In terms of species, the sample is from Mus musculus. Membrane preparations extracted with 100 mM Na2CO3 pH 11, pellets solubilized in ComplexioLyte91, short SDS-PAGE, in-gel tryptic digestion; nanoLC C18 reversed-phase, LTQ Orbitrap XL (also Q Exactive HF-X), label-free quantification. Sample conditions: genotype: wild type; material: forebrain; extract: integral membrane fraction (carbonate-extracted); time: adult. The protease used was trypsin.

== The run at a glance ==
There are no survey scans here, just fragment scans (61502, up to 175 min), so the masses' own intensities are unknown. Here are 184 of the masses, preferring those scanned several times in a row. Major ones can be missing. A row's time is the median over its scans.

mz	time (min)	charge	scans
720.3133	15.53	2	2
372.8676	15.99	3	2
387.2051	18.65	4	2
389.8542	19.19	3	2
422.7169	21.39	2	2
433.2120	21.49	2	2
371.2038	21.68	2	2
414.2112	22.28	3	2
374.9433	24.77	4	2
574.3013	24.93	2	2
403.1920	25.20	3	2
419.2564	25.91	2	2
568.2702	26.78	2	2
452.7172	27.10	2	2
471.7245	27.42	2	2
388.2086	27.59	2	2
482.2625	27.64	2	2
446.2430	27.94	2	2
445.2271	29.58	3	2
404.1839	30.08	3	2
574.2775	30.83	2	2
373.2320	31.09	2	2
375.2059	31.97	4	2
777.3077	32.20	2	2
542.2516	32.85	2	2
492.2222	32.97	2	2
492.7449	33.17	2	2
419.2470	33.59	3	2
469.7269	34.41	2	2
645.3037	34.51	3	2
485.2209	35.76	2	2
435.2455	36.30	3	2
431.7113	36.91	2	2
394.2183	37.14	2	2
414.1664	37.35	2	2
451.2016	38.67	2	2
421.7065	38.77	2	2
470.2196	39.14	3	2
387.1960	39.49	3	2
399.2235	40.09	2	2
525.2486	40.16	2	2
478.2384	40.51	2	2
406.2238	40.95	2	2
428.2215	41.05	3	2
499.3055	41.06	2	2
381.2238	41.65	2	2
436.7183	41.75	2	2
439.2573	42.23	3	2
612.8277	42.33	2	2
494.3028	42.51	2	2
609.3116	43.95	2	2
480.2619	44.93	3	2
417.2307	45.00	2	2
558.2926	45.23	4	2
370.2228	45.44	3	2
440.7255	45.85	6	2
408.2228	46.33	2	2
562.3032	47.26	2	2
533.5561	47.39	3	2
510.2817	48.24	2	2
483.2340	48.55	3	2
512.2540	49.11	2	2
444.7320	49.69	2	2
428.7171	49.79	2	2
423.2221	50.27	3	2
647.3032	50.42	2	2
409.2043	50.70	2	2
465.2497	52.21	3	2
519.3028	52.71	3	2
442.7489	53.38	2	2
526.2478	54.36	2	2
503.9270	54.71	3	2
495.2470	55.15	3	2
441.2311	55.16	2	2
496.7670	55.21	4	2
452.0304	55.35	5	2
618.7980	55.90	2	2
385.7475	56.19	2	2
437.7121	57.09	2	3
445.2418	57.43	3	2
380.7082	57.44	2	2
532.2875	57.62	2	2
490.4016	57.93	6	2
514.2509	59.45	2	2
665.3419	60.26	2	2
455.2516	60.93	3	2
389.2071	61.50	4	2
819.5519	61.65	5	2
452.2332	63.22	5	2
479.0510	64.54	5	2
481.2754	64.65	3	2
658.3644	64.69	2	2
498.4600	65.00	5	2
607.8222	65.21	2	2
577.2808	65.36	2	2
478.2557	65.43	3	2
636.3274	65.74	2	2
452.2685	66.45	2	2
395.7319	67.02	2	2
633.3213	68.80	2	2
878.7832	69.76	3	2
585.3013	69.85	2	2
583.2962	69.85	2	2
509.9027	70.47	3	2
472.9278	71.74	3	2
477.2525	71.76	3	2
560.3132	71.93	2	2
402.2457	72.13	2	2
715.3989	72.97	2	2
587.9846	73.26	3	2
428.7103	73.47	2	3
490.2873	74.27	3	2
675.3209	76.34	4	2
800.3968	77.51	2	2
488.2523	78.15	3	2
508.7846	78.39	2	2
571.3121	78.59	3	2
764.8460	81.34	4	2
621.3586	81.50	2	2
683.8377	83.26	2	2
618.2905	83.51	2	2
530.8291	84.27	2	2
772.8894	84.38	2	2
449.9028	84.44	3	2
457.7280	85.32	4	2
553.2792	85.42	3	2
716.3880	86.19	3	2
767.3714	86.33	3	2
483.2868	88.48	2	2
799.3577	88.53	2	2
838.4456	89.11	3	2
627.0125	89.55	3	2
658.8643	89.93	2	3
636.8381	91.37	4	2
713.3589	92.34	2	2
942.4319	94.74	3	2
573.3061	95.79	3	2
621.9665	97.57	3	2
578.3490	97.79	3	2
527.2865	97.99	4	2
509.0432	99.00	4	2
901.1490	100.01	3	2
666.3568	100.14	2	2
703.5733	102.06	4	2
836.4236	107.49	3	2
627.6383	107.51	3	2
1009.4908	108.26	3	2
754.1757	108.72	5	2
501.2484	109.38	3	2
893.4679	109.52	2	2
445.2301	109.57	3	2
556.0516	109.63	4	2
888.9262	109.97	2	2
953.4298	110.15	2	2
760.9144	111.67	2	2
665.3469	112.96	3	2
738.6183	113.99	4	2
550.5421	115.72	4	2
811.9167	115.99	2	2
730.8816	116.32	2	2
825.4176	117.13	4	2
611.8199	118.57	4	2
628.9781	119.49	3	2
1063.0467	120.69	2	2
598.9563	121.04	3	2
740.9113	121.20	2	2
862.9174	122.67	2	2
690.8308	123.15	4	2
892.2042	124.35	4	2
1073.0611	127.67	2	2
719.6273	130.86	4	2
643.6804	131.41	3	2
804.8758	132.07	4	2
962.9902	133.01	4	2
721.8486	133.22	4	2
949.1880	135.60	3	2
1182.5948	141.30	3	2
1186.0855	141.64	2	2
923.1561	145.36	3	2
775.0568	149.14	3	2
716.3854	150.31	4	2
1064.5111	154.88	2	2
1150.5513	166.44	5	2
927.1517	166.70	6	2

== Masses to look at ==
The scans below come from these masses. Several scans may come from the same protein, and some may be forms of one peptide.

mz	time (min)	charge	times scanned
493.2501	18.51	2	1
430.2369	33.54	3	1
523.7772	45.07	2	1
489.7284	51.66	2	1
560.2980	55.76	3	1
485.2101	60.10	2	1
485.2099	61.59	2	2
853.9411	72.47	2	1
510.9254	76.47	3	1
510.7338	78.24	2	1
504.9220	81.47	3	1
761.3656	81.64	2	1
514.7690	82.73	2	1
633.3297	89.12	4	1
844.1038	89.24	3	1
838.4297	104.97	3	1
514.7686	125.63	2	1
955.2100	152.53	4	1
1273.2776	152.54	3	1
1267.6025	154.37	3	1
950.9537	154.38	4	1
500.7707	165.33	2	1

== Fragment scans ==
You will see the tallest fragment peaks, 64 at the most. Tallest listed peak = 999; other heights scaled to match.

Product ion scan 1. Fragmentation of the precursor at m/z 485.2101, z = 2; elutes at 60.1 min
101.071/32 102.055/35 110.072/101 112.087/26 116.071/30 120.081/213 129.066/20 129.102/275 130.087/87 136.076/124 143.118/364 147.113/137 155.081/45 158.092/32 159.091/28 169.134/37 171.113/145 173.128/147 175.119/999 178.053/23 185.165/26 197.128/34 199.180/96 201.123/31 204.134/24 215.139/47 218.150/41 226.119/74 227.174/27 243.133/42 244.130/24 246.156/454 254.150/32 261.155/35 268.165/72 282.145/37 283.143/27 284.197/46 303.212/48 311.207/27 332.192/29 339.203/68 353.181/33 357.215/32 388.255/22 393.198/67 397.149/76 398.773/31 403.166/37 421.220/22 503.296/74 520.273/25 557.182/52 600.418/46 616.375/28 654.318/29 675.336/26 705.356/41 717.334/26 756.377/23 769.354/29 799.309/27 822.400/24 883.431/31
Best match: GLLEC(+57.02)C(+47.98)AR - 0.90
From: Myelin proteolipid protein (Plp1, P60202)
Assignments: y1 at 175.119 | y2 at 246.156 | a2 at 143.118 | b2 at 171.113 | internal-LL-CO at 199.180 | y3 at 397.149 | y4 at 557.182 | internal-LE-CO at 215.139 | b3 at 284.197 | internal-LE at 243.133 | internal-LEC(+57.02) at 403.166 | immonium E at 102.055 | y1-NH3 at 158.092 | internal-LL at 227.174 | y6 at 799.309 | immonium R-NH3 at 112.087

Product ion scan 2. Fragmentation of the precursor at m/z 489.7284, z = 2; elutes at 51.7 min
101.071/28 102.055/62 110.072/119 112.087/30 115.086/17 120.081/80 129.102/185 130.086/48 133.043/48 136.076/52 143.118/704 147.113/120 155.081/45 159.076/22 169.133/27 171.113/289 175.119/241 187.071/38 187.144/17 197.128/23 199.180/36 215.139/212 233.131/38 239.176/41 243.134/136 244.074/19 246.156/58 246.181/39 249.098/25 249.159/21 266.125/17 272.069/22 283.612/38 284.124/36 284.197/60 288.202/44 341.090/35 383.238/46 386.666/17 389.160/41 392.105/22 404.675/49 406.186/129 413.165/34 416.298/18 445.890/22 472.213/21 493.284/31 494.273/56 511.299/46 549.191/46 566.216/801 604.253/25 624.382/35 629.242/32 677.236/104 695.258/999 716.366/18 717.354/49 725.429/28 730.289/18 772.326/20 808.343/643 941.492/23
Relative to scan 1, the neutral mass is about 9.04 Da heavier. Shared peaks include that scan's b2, b3, y1 and y2. Moved by the same mass: scan 1's y3 to 406.186, y4 to 566.216, y6 to 808.343.
Best match: GLLEC(+57.02)C(+57.02)AR - 0.99
From: Myelin proteolipid protein (Plp1, P60202)
Assignments: y5 at 695.258 | y4 at 566.216 | a2 at 143.118 | y6 at 808.343 | b2 at 171.113 | y1 at 175.119 | internal-LE-CO at 215.139 | internal-LE at 243.134 | y3 at 406.186 | immonium E at 102.055 | b3 at 284.197 | y2 at 246.156 | y6++ at 404.675 | immonium C(cam) at 133.043 | y4-NH3 at 549.191 | y3-NH3 at 389.160 | y4++ at 283.612 | immonium R-NH3 at 112.087 | internal-C(+57.02)C(+57.02)A at 392.105
Looks chimeric with: IPGEETDTIQHVK (3+), giving y1 at 147.113 | y2 at 246.181 | y3 at 383.238 | y4 at 511.299 | y5 at 624.382 | y6 at 725.429

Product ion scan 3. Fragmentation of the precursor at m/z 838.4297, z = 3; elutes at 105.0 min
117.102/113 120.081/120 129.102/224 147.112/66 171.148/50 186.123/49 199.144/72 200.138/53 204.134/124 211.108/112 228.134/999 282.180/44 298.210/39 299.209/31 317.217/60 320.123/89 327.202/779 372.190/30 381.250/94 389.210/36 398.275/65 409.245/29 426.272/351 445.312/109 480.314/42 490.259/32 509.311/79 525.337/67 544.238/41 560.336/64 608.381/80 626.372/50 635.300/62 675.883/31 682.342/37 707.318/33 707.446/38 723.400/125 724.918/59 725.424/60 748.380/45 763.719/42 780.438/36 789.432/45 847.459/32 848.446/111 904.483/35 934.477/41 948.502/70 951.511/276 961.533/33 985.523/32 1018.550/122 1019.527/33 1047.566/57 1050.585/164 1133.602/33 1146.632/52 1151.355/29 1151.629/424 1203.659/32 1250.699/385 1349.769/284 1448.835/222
Best match: (-17.03)-QIFGDYKTTIC(+57.02)GKGLSATVTGGQK - 0.90
From: Myelin proteolipid protein (Plp1, P60202)
Assignments: y1-H2O at 129.102 | y11 at 1018.550 | immonium F at 120.081 | y9 at 848.446 | y1 at 147.112 | y12 at 1146.632 | b13++ at 748.380 | y16++ at 789.432 | y22+++ at 763.719 | b5 at 544.238 | y14++ at 682.342 | y4 at 389.210 | y10 at 961.533 | b6 at 707.318 | y19++ at 985.523 | y5 at 490.259 | y13 at 1203.659 | b3 at 372.190
Looks chimeric with: VQVVVTVLDYDKIGK (2+), giving y2 at 204.134 | b2 at 228.134 | y3 at 317.217 | b3 at 327.202 | b4 at 426.272 | y4 at 445.312 | b5 at 525.337 | y5 at 560.336 | y6 at 723.400 | y8 at 951.511 | y9 at 1050.585 | y10 at 1151.629 | y11 at 1250.699 | y12 at 1349.769 | y13 at 1448.835

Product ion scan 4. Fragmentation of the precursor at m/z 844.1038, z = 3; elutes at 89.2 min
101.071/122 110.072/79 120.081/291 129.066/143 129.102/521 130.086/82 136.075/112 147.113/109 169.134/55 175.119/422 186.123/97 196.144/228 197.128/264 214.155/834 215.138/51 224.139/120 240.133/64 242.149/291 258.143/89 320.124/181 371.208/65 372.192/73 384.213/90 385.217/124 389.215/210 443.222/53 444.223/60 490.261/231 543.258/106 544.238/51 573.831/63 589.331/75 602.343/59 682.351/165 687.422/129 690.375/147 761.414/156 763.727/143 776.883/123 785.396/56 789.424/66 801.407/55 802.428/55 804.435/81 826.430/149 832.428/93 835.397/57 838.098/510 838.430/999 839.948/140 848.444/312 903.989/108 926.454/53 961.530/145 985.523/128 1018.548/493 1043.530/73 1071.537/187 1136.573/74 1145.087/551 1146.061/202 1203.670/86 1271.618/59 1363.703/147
Relative to scan 3, the neutral mass is about 17.02 Da heavier. Recurring here: scan 3's y9, y10, y11, y13, y14++, y16++, y19++ and y22+++. Moved by the same mass: scan 3's b3 to 389.215.
Best match: QIFGDYKTTIC(+57.02)GKGLSATVTGGQK - 0.99
From: Myelin proteolipid protein (Plp1, P60202)
Assignments: precursor-NH3+++ at 838.430 | a2 at 214.155 | y22++ at 1145.087 | y1-H2O at 129.102 | precursor-H2O+++ at 838.098 | y11 at 1018.548 | y9 at 848.444 | immonium F at 120.081 | b2 at 242.149 | internal-TI-H2O at 197.128 | y5 at 490.261 | b3 at 389.215 | b20++ at 1071.537 | internal-FGD at 320.124 | y14++ at 682.351 | y8 at 761.414 | y14 at 1363.703 | y7 at 690.375 | y10 at 961.530 | y22+++ at 763.727 | y17++ at 839.948 | y19++ at 985.523 | b14-NH3++ at 776.883 | a1 at 101.071 | b2-H2O at 224.139 | immonium Y at 136.075 | y1 at 147.113 | y18++ at 903.989 | b5-H2O at 543.258 | internal-GK at 186.123 | y2-NH3 at 258.143 | y13 at 1203.670 | y1-NH3 at 130.086 | y6 at 589.331 | y22-NH3++ at 1136.573 | b3-NH3 at 372.192 | y16++ at 789.424 | b3-H2O at 371.208 | y12++ at 573.831 | y13++ at 602.343 | b7-NH3 at 835.397 | b14++ at 785.396 | b5-NH3 at 544.238 | internal-TI at 215.138

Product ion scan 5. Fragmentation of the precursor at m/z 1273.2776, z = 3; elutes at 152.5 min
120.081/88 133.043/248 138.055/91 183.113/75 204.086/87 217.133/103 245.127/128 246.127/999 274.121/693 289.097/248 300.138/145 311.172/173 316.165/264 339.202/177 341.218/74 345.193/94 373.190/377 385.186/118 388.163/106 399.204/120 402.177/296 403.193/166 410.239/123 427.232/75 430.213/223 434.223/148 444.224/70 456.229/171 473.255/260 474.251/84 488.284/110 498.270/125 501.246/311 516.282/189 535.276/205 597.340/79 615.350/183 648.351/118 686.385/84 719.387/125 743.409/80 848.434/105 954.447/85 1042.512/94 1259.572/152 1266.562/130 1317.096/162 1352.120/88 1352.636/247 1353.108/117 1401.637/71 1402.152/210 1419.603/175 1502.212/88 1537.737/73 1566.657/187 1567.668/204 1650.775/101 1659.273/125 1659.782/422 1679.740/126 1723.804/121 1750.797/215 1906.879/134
Best match: C(+57.02)LVGAPFASLVATGLC(+57.02)FFGVALFC(+57.02)GC(+57.02)GHEALTGTEK - 0.99
From: Myelin proteolipid protein (Plp1, P60202)
Assignments: a2 at 246.127 | b2 at 274.121 | y31++ iso1 at 1659.782 | b3 at 373.190 | b5 at 501.246 | y6-NH3++ at 316.165 | a5 at 473.255 | a1 at 133.043 | b4 at 430.213 | y16 at 1750.797 | y5 at 535.276 | y14 iso1 at 1567.668 | internal-PFASL at 516.282 | y14 at 1566.657 | internal-PFASLV at 615.350 | y13 at 1419.603 | internal-PFAS at 403.193 | y12 at 1259.572 | y4 at 434.223 | y18 at 1906.879 | internal-PF at 245.127 | y15 at 1679.740 | y7 at 719.387 | y31++ at 1659.273 | y6 at 648.351 | y8 at 848.434 | internal-PF-CO at 217.133 | y31-NH3++ at 1650.775 | y10 at 1042.512 | a3 at 345.193 | y25++ at 1352.120 | immonium F at 120.081 | internal-LVGA at 341.218 | y26++ at 1401.637

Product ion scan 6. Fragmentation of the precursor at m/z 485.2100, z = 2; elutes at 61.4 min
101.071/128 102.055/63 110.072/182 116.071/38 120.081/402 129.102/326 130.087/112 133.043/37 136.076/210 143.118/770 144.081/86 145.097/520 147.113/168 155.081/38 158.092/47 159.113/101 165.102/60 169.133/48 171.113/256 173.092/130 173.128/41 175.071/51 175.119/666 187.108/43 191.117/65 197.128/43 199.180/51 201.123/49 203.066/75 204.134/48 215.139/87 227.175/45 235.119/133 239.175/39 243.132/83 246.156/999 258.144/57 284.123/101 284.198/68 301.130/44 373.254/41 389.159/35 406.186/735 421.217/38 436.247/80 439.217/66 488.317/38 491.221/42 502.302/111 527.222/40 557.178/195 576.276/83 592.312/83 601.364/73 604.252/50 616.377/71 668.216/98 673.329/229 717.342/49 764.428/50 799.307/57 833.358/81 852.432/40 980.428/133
The same precursor as scan 1. A modification may sit on another residue here, which would move the fragments between the two sites. Recurring here: scan 1's b2, b3, y1, y2, y4 and y6.
Best match: GLLEC(+47.98)C(+57.02)AR - 0.90
From: Myelin proteolipid protein (Plp1, P60202)
Assignments: y2 at 246.156 | a2 at 143.118 | y3 at 406.186 | y1 at 175.119 | b2 at 171.113 | y4 at 557.178 | y5-H2O at 668.216 | internal-LE-CO at 215.139 | internal-LE at 243.132 | b3 at 284.198 | immonium E at 102.055 | y6 at 799.307 | internal-LL-CO at 199.180 | y1-NH3 at 158.092 | internal-LL at 227.175 | immonium C(cam) at 133.043 | y3-NH3 at 389.159

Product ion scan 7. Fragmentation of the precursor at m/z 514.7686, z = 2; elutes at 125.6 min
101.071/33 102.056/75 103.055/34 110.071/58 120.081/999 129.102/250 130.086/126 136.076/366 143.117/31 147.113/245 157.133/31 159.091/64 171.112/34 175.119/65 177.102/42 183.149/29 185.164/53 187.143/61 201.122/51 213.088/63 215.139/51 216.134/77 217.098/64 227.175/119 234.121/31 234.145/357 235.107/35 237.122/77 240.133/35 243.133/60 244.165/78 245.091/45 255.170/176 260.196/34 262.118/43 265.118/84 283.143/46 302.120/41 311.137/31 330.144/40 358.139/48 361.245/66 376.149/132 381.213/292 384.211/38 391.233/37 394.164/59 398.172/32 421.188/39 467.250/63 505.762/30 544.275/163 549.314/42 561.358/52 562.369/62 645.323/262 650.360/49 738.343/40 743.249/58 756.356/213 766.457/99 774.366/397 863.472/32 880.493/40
Best match: (+27.99)-LIETYFSK - 0.85
From: Myelin proteolipid protein (Plp1, P60202)
Assignments: immonium F at 120.081 | y6 at 774.366 | immonium Y at 136.076 | y2 at 234.145 | y3 at 381.213 | y5 at 645.323 | y1-H2O at 129.102 | y1 at 147.113 | y6-H2O at 756.356 | b2 at 255.170 | y4 at 544.275 | y1-NH3 at 130.086 | a2 at 227.175 | internal-TY at 265.118 | internal-TY-CO at 237.122 | y2-H2O at 216.134 | immonium E at 102.056 | internal-FS-H2O at 217.098 | b4-H2O at 467.250 | internal-IE at 243.133 | internal-IE-CO at 215.139 | internal-YF-CO at 283.143 | b3 at 384.211 | internal-FS at 235.107 | internal-YFS at 398.172 | internal-YF at 311.137 | precursor-H2O++ at 505.762

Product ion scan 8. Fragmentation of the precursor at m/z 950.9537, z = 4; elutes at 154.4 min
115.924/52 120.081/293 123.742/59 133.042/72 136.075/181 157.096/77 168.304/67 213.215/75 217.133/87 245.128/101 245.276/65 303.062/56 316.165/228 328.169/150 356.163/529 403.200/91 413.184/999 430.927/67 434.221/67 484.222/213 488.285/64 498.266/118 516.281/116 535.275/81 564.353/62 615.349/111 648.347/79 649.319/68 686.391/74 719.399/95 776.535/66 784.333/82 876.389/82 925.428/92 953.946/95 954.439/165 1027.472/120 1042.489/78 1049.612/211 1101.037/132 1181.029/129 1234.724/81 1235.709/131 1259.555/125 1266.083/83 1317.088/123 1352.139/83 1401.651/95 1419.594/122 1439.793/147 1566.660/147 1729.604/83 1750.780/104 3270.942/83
Relative to scan 5, the neutral mass is about 17.03 Da lighter. Recurring here: scan 5's y6, y7, y12, y13, y14, y16, y25++ and y26++. Shifted by that mass: that scan's b3 to 356.163, b4 to 413.184, b5 to 484.222.
Best match: C(+39.99)LVGAPFASLVATGLC(+57.02)FFGVALFC(+57.02)GC(+57.02)GHEALTGTEK - 0.70
From: Myelin proteolipid protein (Plp1, P60202), if the peptide is right
Assignments: b4 at 413.184 | b3 at 356.163 | immonium F at 120.081 | y6-NH3++ at 316.165 | b5 at 484.222 | a3 at 328.169 | y14 at 1566.660 | y21++ at 1181.029 | y12 at 1259.555 | y13 at 1419.594 | y19++ at 1027.472 | internal-PFASL at 516.281 | internal-PFASLV at 615.349 | y16 at 1750.780 | internal-PF at 245.128 | y26++ at 1401.651 | y18++ at 953.946 | y7 at 719.399 | y17++ at 925.428 | internal-PF-CO at 217.133 | y23++ at 1266.083 | y25++ at 1352.139 | y5 at 535.275 | y6 at 648.347 | internal-VG at 157.096 | immonium C(cam) at 133.042 | y4 at 434.221

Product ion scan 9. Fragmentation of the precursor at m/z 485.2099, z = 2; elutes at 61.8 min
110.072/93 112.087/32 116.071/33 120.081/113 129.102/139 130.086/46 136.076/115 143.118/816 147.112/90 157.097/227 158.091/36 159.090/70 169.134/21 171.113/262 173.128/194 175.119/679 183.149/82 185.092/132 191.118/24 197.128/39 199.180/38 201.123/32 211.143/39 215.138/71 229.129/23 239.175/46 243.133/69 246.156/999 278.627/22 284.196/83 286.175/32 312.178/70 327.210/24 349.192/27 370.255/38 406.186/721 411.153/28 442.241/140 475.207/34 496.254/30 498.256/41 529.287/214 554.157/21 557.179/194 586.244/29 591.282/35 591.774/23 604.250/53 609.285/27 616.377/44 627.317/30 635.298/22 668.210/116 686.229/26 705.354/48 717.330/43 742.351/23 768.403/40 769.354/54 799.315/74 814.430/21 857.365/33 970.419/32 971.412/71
Same precursor as scan 6 and at about the same time. Recurring here: scan 6's b2, b3, y1, y2, y3 and y4.
Best match: GLLEC(+47.98)C(+57.02)AR - 0.90
From: Myelin proteolipid protein (Plp1, P60202)
Assignments: y2 at 246.156 | a2 at 143.118 | y3 at 406.186 | y1 at 175.119 | b2 at 171.113 | y4 at 557.179 | y5-H2O at 668.210 | b3 at 284.196 | internal-LE-CO at 215.138 | internal-LE at 243.133 | y1-NH3 at 158.091 | immonium R-NH3 at 112.087 | y5 at 686.229 | y2-NH3 at 229.129 | internal-LEC(+47.98)C(+57.02) at 554.157

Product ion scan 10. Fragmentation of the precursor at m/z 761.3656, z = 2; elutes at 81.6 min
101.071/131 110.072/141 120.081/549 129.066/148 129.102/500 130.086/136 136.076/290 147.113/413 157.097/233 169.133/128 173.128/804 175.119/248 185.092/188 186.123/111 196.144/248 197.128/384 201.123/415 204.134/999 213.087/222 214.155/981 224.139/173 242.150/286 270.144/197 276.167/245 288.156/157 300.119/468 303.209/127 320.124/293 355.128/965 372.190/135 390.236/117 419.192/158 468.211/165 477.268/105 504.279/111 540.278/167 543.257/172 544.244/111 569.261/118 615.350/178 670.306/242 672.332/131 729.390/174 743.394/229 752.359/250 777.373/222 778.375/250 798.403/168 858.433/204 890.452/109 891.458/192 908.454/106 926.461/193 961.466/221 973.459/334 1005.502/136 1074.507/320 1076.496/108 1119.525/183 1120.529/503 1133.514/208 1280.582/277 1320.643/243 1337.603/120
Against scan 4, the neutral mass is about 1008.57 Da lighter. Shared peaks include that scan's b2 and y1. Shifted by that mass: that scan's y14 to 355.128 (y3 here).
Best match: QIFGDYKTTIC(+47.98)GK - 0.90
From: Myelin proteolipid protein (Plp1, P60202)
Assignments: y2 at 204.134 | a2 at 214.155 | y3 at 355.128 | immonium F at 120.081 | y1-H2O at 129.102 | y1 at 147.113 | internal-FGD at 320.124 | immonium Y at 136.076 | b2 at 242.150 | y11 at 1280.582 | precursor-H2O++ at 752.359 | y6 at 670.306 | y8 at 961.466 | y10 at 1133.514 | b2-H2O at 224.139 | b5-H2O at 543.257 | y7 at 798.403 | y4 at 468.211 | y1-NH3 at 130.086 | b3-NH3 at 372.190 | a1 at 101.071 | y5 at 569.261 | b5-NH3 at 544.244 | y2-H2O at 186.123 | y9 at 1076.496

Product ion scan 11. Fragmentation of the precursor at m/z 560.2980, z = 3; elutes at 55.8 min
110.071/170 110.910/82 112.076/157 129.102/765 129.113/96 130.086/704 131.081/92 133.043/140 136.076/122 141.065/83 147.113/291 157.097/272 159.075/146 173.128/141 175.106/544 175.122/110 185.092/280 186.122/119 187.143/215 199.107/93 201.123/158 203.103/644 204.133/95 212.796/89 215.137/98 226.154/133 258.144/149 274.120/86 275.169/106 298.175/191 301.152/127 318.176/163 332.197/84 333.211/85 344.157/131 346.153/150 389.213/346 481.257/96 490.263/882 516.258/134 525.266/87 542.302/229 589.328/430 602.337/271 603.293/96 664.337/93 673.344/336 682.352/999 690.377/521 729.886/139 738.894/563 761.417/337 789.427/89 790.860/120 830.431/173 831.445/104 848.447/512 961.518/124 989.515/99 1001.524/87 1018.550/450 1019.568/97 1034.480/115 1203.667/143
Relative to scan 4, the neutral mass is about 851.42 Da lighter. Shared peaks include that scan's y8, y9, y10, y11, y13, y13++, y14++ and y16++.
Best match: TTIC(+57.02)GKGLSATVTGGQK - 0.99
From: Myelin proteolipid protein (Plp1, P60202)
Assignments: y14++ at 682.352 | y5 at 490.263 | y1-H2O at 129.102 | y1-NH3 at 130.086 | b2 at 203.103 | y15++ at 738.894 | a2 at 175.106 | y7 at 690.377 | y9 at 848.447 | y11 at 1018.550 | y6 at 589.328 | y4 at 389.213 | y8 at 761.417 | y7-NH3 at 673.344 | y1 at 147.113 | b2-H2O at 185.092 | y13++ at 602.337 | internal-TI-CO at 187.143 | b3-H2O at 298.175 | y9-H2O at 830.431 | internal-LS at 201.123 | internal-C(+57.02)GK at 346.153 | y2-NH3 at 258.144 | internal-SA at 159.075 | y13 at 1203.667 | internal-LS-CO at 173.128 | immonium C(cam) at 133.043 | y15-H2O++ at 729.886 | internal-TGGQ at 344.157 | y10 at 961.518 | internal-GK at 186.122 | y2 at 275.169 | b8 at 831.445 | b10 at 989.515 | internal-TI at 215.137 | internal-SA-CO at 131.081 | y16++ at 789.427 | y11-NH3 at 1001.524 | internal-IC(+57.02) at 274.120 | y3 at 332.197 | internal-SA-H2O at 141.065

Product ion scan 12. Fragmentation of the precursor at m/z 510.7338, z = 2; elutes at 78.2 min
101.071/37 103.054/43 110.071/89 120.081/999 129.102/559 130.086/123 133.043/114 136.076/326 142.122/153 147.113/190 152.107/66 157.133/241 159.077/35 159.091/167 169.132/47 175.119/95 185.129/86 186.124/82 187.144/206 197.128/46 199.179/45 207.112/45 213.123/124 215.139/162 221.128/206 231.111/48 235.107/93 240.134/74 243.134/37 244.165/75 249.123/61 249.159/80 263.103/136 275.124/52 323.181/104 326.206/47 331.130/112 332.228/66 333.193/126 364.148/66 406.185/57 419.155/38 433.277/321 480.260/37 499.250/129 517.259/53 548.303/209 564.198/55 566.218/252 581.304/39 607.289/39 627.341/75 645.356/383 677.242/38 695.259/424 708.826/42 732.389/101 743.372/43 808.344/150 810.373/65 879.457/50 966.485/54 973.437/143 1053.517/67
Against scan 2, this peptide measures about 42.01 Da heavier. The peaks in common include scan 2's y1, y3, y4, y5 and y6. Moved by the same mass: that scan's b2 to 213.123, b3 to 326.206.
Best match: (+42.01)-GLLEC(+57.02)C(+57.02)AR - 0.99
From: Myelin proteolipid protein (Plp1, P60202)
Assignments: y5 at 695.259 | y4 at 566.218 | y6 at 808.344 | b2 at 213.123 | immonium C(cam) at 133.043 | y1 at 175.119 | a2 at 185.129 | y3 at 406.185 | b3 at 326.206

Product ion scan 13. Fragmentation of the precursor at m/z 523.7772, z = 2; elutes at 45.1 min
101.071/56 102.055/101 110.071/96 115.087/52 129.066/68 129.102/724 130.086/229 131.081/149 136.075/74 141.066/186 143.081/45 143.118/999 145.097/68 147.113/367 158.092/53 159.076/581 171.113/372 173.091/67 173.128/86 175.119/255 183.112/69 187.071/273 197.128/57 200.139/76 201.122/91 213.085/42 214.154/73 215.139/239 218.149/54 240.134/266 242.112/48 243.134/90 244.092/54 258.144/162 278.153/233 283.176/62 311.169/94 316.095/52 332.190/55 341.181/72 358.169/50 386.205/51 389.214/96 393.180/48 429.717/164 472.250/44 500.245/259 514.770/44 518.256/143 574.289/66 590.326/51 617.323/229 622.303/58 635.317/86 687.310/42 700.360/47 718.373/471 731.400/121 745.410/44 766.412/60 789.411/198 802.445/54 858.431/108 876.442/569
Against scan 11, the neutral mass is about 632.33 Da lighter. Recurring here: that scan's y1, y3 and y4.
Best match: GLSATVT(+27.99)GGQK - 0.90
From: Myelin proteolipid protein (Plp1, P60202)
Assignments: a2 at 143.118 | y1-H2O at 129.102 | internal-SA at 159.076 | y9 at 876.442 | y7 at 718.373 | b2 at 171.113 | y1 at 147.113 | internal-T(+27.99)G at 187.071 | b3-H2O at 240.134 | y5-H2O at 500.245 | y1-NH3 at 130.086 | y6 at 617.323 | y8 at 789.411 | internal-SA-H2O at 141.066 | y9-H2O++ at 429.717 | b3 at 258.144 | internal-SA-CO at 131.081 | y5 at 518.256 | y9-H2O at 858.431 | y4 at 389.214 | b4-H2O at 311.169 | internal-LS at 201.122 | internal-LS-CO at 173.128 | internal-LS-H2O at 183.112 | internal-AT-CO at 145.097 | internal-AT at 173.091 | immonium Q at 101.071 | y3 at 332.190 | internal-T(+27.99)GG at 244.092 | y8-H2O++ at 386.205 | y7-H2O at 700.360 | precursor-H2O++ at 514.770

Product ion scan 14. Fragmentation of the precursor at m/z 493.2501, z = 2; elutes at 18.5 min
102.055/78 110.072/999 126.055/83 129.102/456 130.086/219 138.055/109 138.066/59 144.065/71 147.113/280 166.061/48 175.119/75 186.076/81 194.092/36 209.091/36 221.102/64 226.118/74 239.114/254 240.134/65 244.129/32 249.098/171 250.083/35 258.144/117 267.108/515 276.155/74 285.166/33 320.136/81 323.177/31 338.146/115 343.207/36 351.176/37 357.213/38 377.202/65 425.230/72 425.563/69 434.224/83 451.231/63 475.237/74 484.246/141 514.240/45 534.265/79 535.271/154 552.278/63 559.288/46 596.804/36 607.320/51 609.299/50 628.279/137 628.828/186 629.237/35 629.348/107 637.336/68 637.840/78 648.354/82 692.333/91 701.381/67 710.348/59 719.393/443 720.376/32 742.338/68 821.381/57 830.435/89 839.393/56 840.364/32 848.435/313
Compared with scan 5, this peptide measures about 2832.33 Da lighter. Recurring here: that scan's y4, y5, y6, y7 and y8.
Best match: HEALTGTEK - 0.99
From: Myelin proteolipid protein (Plp1, P60202)
Assignments: immonium H at 110.072 | b2 at 267.108 | y1-H2O at 129.102 | y7 at 719.393 | y8 at 848.435 | y1 at 147.113 | a2 at 239.114 | y1-NH3 at 130.086 | b2-H2O at 249.098 | y5 at 535.271 | precursor-H2O++ at 484.246 | y2-H2O at 258.144 | b3 at 338.146 | b7-H2O at 692.333 | y4 at 434.224 | y6 at 648.354 | b3-H2O at 320.136 | b5-H2O at 534.265 | immonium E at 102.055 | y2 at 276.155 | b4++ at 226.118 | y7-H2O at 701.381 | y3 at 377.202 | b5 at 552.278 | b4 at 451.231 | b7 at 710.348 | b8-H2O at 821.381 | b8 at 839.393 | b6 at 609.299

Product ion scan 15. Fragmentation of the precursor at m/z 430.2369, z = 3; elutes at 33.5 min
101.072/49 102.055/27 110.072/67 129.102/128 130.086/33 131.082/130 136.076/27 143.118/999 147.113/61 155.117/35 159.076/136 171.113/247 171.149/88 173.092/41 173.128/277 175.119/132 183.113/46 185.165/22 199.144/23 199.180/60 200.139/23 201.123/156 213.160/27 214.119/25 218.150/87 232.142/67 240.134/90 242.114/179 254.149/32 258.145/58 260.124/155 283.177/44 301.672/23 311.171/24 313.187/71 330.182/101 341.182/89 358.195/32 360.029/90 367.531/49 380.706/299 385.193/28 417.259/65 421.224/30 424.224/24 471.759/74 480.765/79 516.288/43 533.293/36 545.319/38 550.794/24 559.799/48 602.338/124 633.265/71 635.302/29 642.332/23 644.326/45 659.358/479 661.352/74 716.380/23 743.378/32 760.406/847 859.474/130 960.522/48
Relative to scan 13, the neutral mass is about 242.15 Da heavier. Shared peaks include scan 13's b2 and b3. Shifted by that mass: that scan's y5 to 760.406 (y7 here), y6 to 859.474 (y8 here), y7 to 960.522 (y9 here).
Best match: GLSATVTGGQK(+57.02)GR - 0.90
From: Myelin proteolipid protein (Plp1, P60202)
Assignments: a2 at 143.118 | y7 at 760.406 | y6 at 659.358 | y7++ at 380.706 | internal-LS-CO at 173.128 | b2 at 171.113 | internal-SAT-H2O at 242.114 | internal-LS at 201.123 | internal-SAT at 260.124 | internal-SA at 159.076 | y1 at 175.119 | y8 at 859.474 | internal-SA-CO at 131.082 | y5 at 602.338 | y6++ at 330.182 | b3-H2O at 240.134 | y9++ at 480.765 | y9-H2O++ at 471.759 | y2 at 232.142 | y3 at 417.259 | b3 at 258.145 | immonium Q at 101.072 | y9 at 960.522 | y11++ at 559.799 | internal-LS-H2O at 183.113 | y10++ at 516.288 | internal-AT at 173.092 | y4 at 545.319 | y7-NH3 at 743.378 | b4-H2O at 311.171 | y11-H2O++ at 550.794 | y5++ at 301.672 | y6-NH3 at 642.332

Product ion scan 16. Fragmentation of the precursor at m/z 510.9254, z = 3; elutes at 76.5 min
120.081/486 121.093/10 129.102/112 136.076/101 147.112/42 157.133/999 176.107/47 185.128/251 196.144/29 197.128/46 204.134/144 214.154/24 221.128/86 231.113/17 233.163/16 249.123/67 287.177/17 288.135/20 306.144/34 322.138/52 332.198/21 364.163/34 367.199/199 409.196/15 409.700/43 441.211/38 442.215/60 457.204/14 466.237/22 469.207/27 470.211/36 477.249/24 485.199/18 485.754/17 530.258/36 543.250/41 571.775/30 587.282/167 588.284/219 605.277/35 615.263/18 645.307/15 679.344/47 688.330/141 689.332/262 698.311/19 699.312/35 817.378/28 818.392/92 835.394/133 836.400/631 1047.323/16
Against scan 10, the neutral mass is about 9.04 Da heavier. Shared peaks include that scan's y1 and y2. Moved by the same mass: scan 10's y3 to 364.163, y4 to 477.249, y6 to 679.344.
Best match: QIFGDYKTTIC(+57.02)GK - 0.99
From: Myelin proteolipid protein (Plp1, P60202)
Assignments: immonium F at 120.081 | y2 at 204.134 | b7-NH3 at 835.394 | y1-H2O at 129.102 | immonium Y at 136.076 | y6 at 679.344 | y1 at 147.112 | b5-H2O at 543.250 | y3 at 364.163 | y10++ at 571.775 | a2 at 214.154 | y4 at 477.249 | y8++ at 485.754 | y11++ at 645.307
Looks chimeric with: AIFTGYYGK (2+), giving b2 at 185.128 | b3 at 332.198 | y3 at 367.199 | y4 at 530.258 | y5 at 587.282 | y6 at 688.330

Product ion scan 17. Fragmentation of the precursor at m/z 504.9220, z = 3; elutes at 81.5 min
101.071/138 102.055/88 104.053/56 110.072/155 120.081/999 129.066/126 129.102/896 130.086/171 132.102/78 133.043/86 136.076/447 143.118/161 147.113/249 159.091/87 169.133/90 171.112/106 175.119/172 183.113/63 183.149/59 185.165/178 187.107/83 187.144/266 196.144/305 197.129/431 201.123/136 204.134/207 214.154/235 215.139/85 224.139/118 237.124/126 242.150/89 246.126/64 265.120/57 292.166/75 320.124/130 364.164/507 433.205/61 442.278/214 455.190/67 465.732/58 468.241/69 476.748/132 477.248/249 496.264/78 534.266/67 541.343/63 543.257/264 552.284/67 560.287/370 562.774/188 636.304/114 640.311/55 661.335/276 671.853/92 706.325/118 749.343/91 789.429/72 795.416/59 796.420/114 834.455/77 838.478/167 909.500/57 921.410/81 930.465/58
Against scan 16, this peptide measures about 18.01 Da lighter. Recurring here: that scan's y1, y2, y3 and y4. Moved by the same mass, divided by the ion's charge: that scan's y6 to 661.335, y8++ to 476.748, y10++ to 562.774, y11++ to 636.304.
Best match: QIFGDYKTT(-18.01)IC(+57.02)GK - 0.85; alternatively QIFGDYKT(-18.01)TIC(+57.02)GK - 0.05
Too few site-determining ions to place the modification firmly.
From: Myelin proteolipid protein (Plp1, P60202)
Assignments for the leading candidate: immonium F at 120.081 | y1-H2O at 129.102 | y3 at 364.164 | immonium Y at 136.076 | internal-T(-18.01)I at 197.129 | y5 at 560.287 | y6 at 661.335 | b5-H2O at 543.257 | y1 at 147.113 | y4 at 477.248 | a2 at 214.154 | y2 at 204.134 | y10++ at 562.774 | y1-NH3 at 130.086 | a1 at 101.071 | y8++ at 476.748 | internal-FGD at 320.124 | b6-H2O at 706.325 | b2-H2O at 224.139 | y11++ at 636.304 | internal-T(-18.01)I-CO at 169.133 | b2 at 242.150 | immonium C(cam) at 133.043 | y2-NH3 at 187.107 | internal-YK at 292.166 | y7 at 789.429 | y9++ at 534.266 | internal-IFGD at 433.205

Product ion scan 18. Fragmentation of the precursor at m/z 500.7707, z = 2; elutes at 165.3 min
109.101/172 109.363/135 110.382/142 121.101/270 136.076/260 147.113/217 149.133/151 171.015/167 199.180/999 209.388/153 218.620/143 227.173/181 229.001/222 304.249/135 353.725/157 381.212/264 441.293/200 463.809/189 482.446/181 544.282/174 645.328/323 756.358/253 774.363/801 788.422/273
Against scan 7, the neutral mass is about 28.00 Da lighter. Recurring here: scan 7's y1, y3, y4, y5 and y6. Moved by the same mass: that scan's b2 to 227.173.
Best match: LIETYFSK - 0.99
From: Myelin proteolipid protein (Plp1, P60202)
Assignments: a2 at 199.180 | y6 at 774.363 | y5 at 645.328 | y3 at 381.212 | immonium Y at 136.076 | y6-H2O at 756.358 | y1 at 147.113 | b2 at 227.173 | y4 at 544.282

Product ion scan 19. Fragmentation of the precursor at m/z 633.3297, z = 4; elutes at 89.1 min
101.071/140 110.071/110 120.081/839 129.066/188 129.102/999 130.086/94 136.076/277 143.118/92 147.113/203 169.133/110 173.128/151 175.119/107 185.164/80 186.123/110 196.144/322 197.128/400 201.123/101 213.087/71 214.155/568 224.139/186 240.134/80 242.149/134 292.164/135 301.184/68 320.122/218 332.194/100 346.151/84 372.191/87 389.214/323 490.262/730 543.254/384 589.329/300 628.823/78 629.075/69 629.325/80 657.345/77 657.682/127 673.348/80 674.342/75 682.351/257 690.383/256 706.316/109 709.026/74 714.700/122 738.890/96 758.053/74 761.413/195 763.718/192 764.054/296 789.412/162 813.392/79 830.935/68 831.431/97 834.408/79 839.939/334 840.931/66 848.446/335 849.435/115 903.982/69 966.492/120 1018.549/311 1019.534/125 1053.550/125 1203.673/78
The same neutral mass as scan 4, at another charge and at about the same time. The peaks in common include scan 4's y9, y11, y13, y14++, y16++, y17++, y18++ and y22+++.
Best match: QIFGDYKTTIC(+57.02)GKGLSATVTGGQK - 0.99
From: Myelin proteolipid protein (Plp1, P60202)
Assignments: y1-H2O at 129.102 | immonium F at 120.081 | y5 at 490.262 | a2 at 214.155 | b5-H2O at 543.254 | y9 at 848.446 | y17++ at 839.939 | b3 at 389.214 | y11 at 1018.549 | y6 at 589.329 | y22+++ iso1 at 764.054 | immonium Y at 136.076 | y14++ at 682.351 | y7 at 690.383 | internal-FGD at 320.122 | y1 at 147.113 | y8 at 761.413 | y22+++ at 763.718 | b2-H2O at 224.139 | y16++ at 789.412 | internal-LS-CO at 173.128 | a1 at 101.071 | internal-YK at 292.164 | b2 at 242.149 | y19+++ iso1 at 657.682 | b20+++ at 714.700 | internal-GK at 186.123 | b6-H2O at 706.316 | internal-LS at 201.123 | y3 at 332.194 | y9-NH3 at 831.431 | y15++ at 738.890 | y1-NH3 at 130.086 | b3-NH3 at 372.191 | internal-C(+57.02)GK at 346.151 | precursor-NH3++++ iso1 at 629.325 | y7-NH3 at 673.348 | b7-H2O at 834.408 | precursor-H2O++++ at 628.823 | y13 at 1203.673 | y19+++ at 657.345 | precursor-NH3++++ at 629.075 | y18++ at 903.982 | y17-H2O++ at 830.935

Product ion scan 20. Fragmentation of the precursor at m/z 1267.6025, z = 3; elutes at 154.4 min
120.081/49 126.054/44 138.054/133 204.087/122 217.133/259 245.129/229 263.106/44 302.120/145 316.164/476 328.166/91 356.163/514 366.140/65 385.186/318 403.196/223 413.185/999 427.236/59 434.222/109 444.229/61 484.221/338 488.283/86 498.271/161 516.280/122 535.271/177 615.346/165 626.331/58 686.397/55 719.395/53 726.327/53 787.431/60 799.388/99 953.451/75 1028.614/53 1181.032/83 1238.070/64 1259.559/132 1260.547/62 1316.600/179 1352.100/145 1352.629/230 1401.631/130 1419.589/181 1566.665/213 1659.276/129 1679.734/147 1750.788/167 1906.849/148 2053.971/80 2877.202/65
Relative to scan 5, the neutral mass is about 17.03 Da lighter. The peaks in common include scan 5's y13, y14, y15, y16, y18, y25++, y26++ and y31++. Moved by the same mass: scan 5's b3 to 356.163, b4 to 413.185, b5 to 484.221.
Best match: C(+39.99)LVGAPFASLVATGLC(+57.02)FFGVALFC(+57.02)GC(+57.02)GHEALTGTEK - 0.70
From: Myelin proteolipid protein (Plp1, P60202), if the peptide is right
Assignments: b4 at 413.185 | b3 at 356.163 | y6-NH3++ at 316.164 | b5 at 484.221 | a4 at 385.186 | internal-PF-CO at 217.133 | internal-PF at 245.129 | internal-PFAS at 403.196 | y14 at 1566.665 | y13 at 1419.589 | y24++ at 1316.600 | y5 at 535.271 | y16 at 1750.788 | internal-PFASLV at 615.346 | y18 at 1906.849 | y15 at 1679.734 | y25++ at 1352.100 | y12 at 1259.559 | y26++ at 1401.631 | y31++ at 1659.276 | internal-PFASL at 516.280 | y4 at 434.222 | b8 at 799.388 | a3 at 328.166 | y21++ at 1181.032 | y19 at 2053.971 | y7 at 719.395 | immonium F at 120.081

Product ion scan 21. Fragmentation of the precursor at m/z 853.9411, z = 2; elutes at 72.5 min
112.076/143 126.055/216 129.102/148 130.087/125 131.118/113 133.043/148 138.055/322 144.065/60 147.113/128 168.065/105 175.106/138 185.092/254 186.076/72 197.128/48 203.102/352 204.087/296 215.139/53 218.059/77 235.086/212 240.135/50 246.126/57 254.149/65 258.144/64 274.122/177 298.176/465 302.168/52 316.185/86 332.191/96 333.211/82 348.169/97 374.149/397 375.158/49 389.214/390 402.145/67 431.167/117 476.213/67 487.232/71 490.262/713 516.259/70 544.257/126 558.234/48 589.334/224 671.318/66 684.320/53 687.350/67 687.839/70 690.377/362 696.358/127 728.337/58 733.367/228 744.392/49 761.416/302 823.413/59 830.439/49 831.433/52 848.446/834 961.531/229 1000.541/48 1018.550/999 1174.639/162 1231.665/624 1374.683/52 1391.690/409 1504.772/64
Compared with scan 11, this peptide measures about 28.00 Da heavier. The peaks in common include that scan's y4, y5, y6, y7, y8, y9, y10 and y11. Moved by the same mass, divided by the ion's charge: that scan's y13 to 1231.665, y14++ to 696.358.
Best match: TTIC(+57.02)GK(+27.99)GLSATVTGGQK - 0.90
From: Myelin proteolipid protein (Plp1, P60202)
Assignments: y11 at 1018.550 | y9 at 848.446 | y5 at 490.262 | y13 at 1231.665 | b3-H2O at 298.176 | y14 at 1391.690 | internal-C(+57.02)GK(+27.99) at 374.149 | y4 at 389.214 | y7 at 690.377 | b2 at 203.102 | y8 at 761.416 | b2-H2O at 185.092 | y10 at 961.531 | y6 at 589.334 | internal-IC(+57.02) at 274.122 | y12 at 1174.639 | immonium C(cam) at 133.043 | y1-H2O at 129.102 | a2 at 175.106 | y1 at 147.113 | y14++ at 696.358 | y1-NH3 at 130.087 | internal-C(+57.02)GK(+27.99)G at 431.167 | y3 at 332.191 | b3 at 316.185 | internal-C(+57.02)G at 218.059 | internal-IC(+57.02)GK(+27.99) at 487.232 | y14-NH3++ at 687.839 | b4 at 476.213 | y14-H2O++ at 687.350 | b6-H2O at 671.318 | y2-NH3 at 258.144 | y15 at 1504.772 | b7-H2O at 728.337 | internal-IC(+57.02)-CO at 246.126 | internal-TI at 215.139 | internal-TVT at 302.168 | y9-H2O at 830.439 | y8-NH3 at 744.392 | y11-H2O at 1000.541 | internal-TI-H2O at 197.128

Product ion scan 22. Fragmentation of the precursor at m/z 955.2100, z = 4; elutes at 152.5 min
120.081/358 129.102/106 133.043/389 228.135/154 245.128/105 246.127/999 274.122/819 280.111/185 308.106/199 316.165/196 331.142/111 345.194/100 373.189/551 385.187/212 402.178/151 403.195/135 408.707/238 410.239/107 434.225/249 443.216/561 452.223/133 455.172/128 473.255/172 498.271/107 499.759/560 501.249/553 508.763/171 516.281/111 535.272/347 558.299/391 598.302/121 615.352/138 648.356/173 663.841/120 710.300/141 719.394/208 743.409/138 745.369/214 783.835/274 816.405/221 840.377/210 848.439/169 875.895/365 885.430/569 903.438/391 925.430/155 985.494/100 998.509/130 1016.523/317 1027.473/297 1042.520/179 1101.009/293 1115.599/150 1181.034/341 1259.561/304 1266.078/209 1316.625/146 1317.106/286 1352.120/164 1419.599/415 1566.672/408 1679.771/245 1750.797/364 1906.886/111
The same neutral mass as scan 5, in a different charge state and at about the same time. The peaks in common include that scan's y10, y12, y13, y14, y15, y16, y18 and y25++.
Best match: C(+57.02)LVGAPFASLVATGLC(+57.02)FFGVALFC(+57.02)GC(+57.02)GHEALTGTEK - 0.99
From: Myelin proteolipid protein (Plp1, P60202)
Assignments: a2 at 246.127 | b2 at 274.122 | b9-H2O at 885.430 | b5 at 501.249 | b3 at 373.189 | y13 at 1419.599 | y14 at 1566.672 | b9 at 903.438 | a1 at 133.043 | y16++ at 875.895 | y16 at 1750.797 | immonium F at 120.081 | y5 at 535.272 | y21++ at 1181.034 | b10 at 1016.523 | y12 at 1259.561 | y19++ at 1027.473 | y20++ at 1101.009 | y14++ at 783.835 | y4 at 434.225 | y15 at 1679.771 | b8 at 816.405 | b7 at 745.369 | y15++ at 840.377 | y23++ at 1266.078 | y7 at 719.394 | internal-C(+57.02)F at 308.106 | y6-NH3++ at 316.165 | internal-C(+57.02)F-CO at 280.111 | y10 at 1042.520 | y6 at 648.356 | a5 at 473.255 | y8 at 848.439 | y25++ at 1352.120 | y17++ at 925.430 | internal-VGA at 228.135 | b11 at 1115.599 | y13++ at 710.300 | internal-PFASLV at 615.352 | internal-PFAS at 403.195 | b10-H2O at 998.509 | internal-C(+57.02)FF at 455.172 | b6 at 598.302 | internal-PFASL at 516.281 | y18 at 1906.886 | internal-GLC(+57.02) at 331.142 | y1-H2O at 129.102 | internal-PF at 245.128 | y9 at 985.494 | a3 at 345.194

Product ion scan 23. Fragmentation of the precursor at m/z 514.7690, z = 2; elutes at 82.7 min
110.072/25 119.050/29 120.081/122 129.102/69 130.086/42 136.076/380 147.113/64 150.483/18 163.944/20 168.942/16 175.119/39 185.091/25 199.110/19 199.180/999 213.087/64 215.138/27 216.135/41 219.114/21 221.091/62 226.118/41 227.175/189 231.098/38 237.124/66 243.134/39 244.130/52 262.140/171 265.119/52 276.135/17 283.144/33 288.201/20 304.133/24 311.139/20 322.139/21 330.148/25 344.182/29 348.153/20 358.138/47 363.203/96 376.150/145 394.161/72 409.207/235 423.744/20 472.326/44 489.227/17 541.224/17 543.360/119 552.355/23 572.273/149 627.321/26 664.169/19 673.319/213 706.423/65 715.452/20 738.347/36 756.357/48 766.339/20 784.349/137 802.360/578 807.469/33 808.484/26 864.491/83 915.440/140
Compared with scan 18, this peptide measures about 28.00 Da heavier. The peaks in common include scan 18's b2 and y1. Shifted by that mass: scan 18's y3 to 409.207, y4 to 572.273, y5 to 673.319, y6 to 802.360.
Best match: LIETYFS(+27.99)K - 0.90
From: Myelin proteolipid protein (Plp1, P60202)
Assignments: a2 at 199.180 | y6 at 802.360 | immonium Y at 136.076 | y3 at 409.207 | y5 at 673.319 | b2 at 227.175 | y2 at 262.140 | y4 at 572.273 | internal-ETY-H2O at 376.150 | y7 at 915.440 | y6-H2O at 784.349 | immonium F at 120.081 | internal-ETY at 394.161 | y1-H2O at 129.102 | internal-TY-CO at 237.124 | internal-ET-H2O at 213.087 | y1 at 147.113 | internal-TY at 265.119 | y2-H2O at 244.130 | y1-NH3 at 130.086 | internal-IE at 243.134 | internal-ET at 231.098 | internal-YF-CO at 283.144 | internal-IET at 344.182 | internal-IE-CO at 215.138 | internal-YF at 311.139 | internal-ETYF at 541.224

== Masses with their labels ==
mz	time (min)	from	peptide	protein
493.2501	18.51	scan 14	HEALTGTEK	Plp1
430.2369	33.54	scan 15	GLSATVTGGQK(+57.02)GR	Plp1
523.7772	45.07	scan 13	GLSATVT(+27.99)GGQK	Plp1
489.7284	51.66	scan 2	GLLEC(+57.02)C(+57.02)AR	Plp1
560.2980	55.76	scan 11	TTIC(+57.02)GKGLSATVTGGQK	Plp1
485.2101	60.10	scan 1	GLLEC(+57.02)C(+47.98)AR	Plp1
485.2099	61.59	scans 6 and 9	GLLEC(+47.98)C(+57.02)AR	Plp1
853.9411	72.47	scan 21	TTIC(+57.02)GK(+27.99)GLSATVTGGQK	Plp1
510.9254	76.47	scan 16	QIFGDYKTTIC(+57.02)GK	Plp1
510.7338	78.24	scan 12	(+42.01)-GLLEC(+57.02)C(+57.02)AR	Plp1
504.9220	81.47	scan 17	QIFGDYKTT(-18.01)IC(+57.02)GK (site uncertain)	Plp1
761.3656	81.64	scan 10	QIFGDYKTTIC(+47.98)GK	Plp1
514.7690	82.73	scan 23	LIETYFS(+27.99)K	Plp1
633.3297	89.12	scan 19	QIFGDYKTTIC(+57.02)GKGLSATVTGGQK	Plp1
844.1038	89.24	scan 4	QIFGDYKTTIC(+57.02)GKGLSATVTGGQK	Plp1
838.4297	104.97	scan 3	(-17.03)-QIFGDYKTTIC(+57.02)GKGLSATVTGGQK	Plp1
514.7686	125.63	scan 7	(+27.99)-LIETYFSK	Plp1
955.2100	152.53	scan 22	C(+57.02)LVGAPFASLVATGLC(+57.02)FFGVALFC(+57.02)GC(+57.02)GHEALTGTEK	Plp1
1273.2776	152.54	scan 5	C(+57.02)LVGAPFASLVATGLC(+57.02)FFGVALFC(+57.02)GC(+57.02)GHEALTGTEK	Plp1
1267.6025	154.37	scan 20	C(+39.99)LVGAPFASLVATGLC(+57.02)FFGVALFC(+57.02)GC(+57.02)GHEALTGTEK (uncertain)	Plp1, if the peptide is right
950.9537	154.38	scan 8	C(+39.99)LVGAPFASLVATGLC(+57.02)FFGVALFC(+57.02)GC(+57.02)GHEALTGTEK (uncertain)	Plp1, if the peptide is right
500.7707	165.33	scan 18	LIETYFSK	Plp1

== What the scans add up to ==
- Scans 1, 2, 3, 4, 5, 6, 7, 9, 10, 11, 12, 13, 14, 15, 16, 17, 18, 19, 21, 22 and 23: 9 peptides of Myelin proteolipid protein (Plp1, P60202). These scans cover residues 2-53 and 99-124 of its 277 residues. Scans 8 and 20 may belong here too.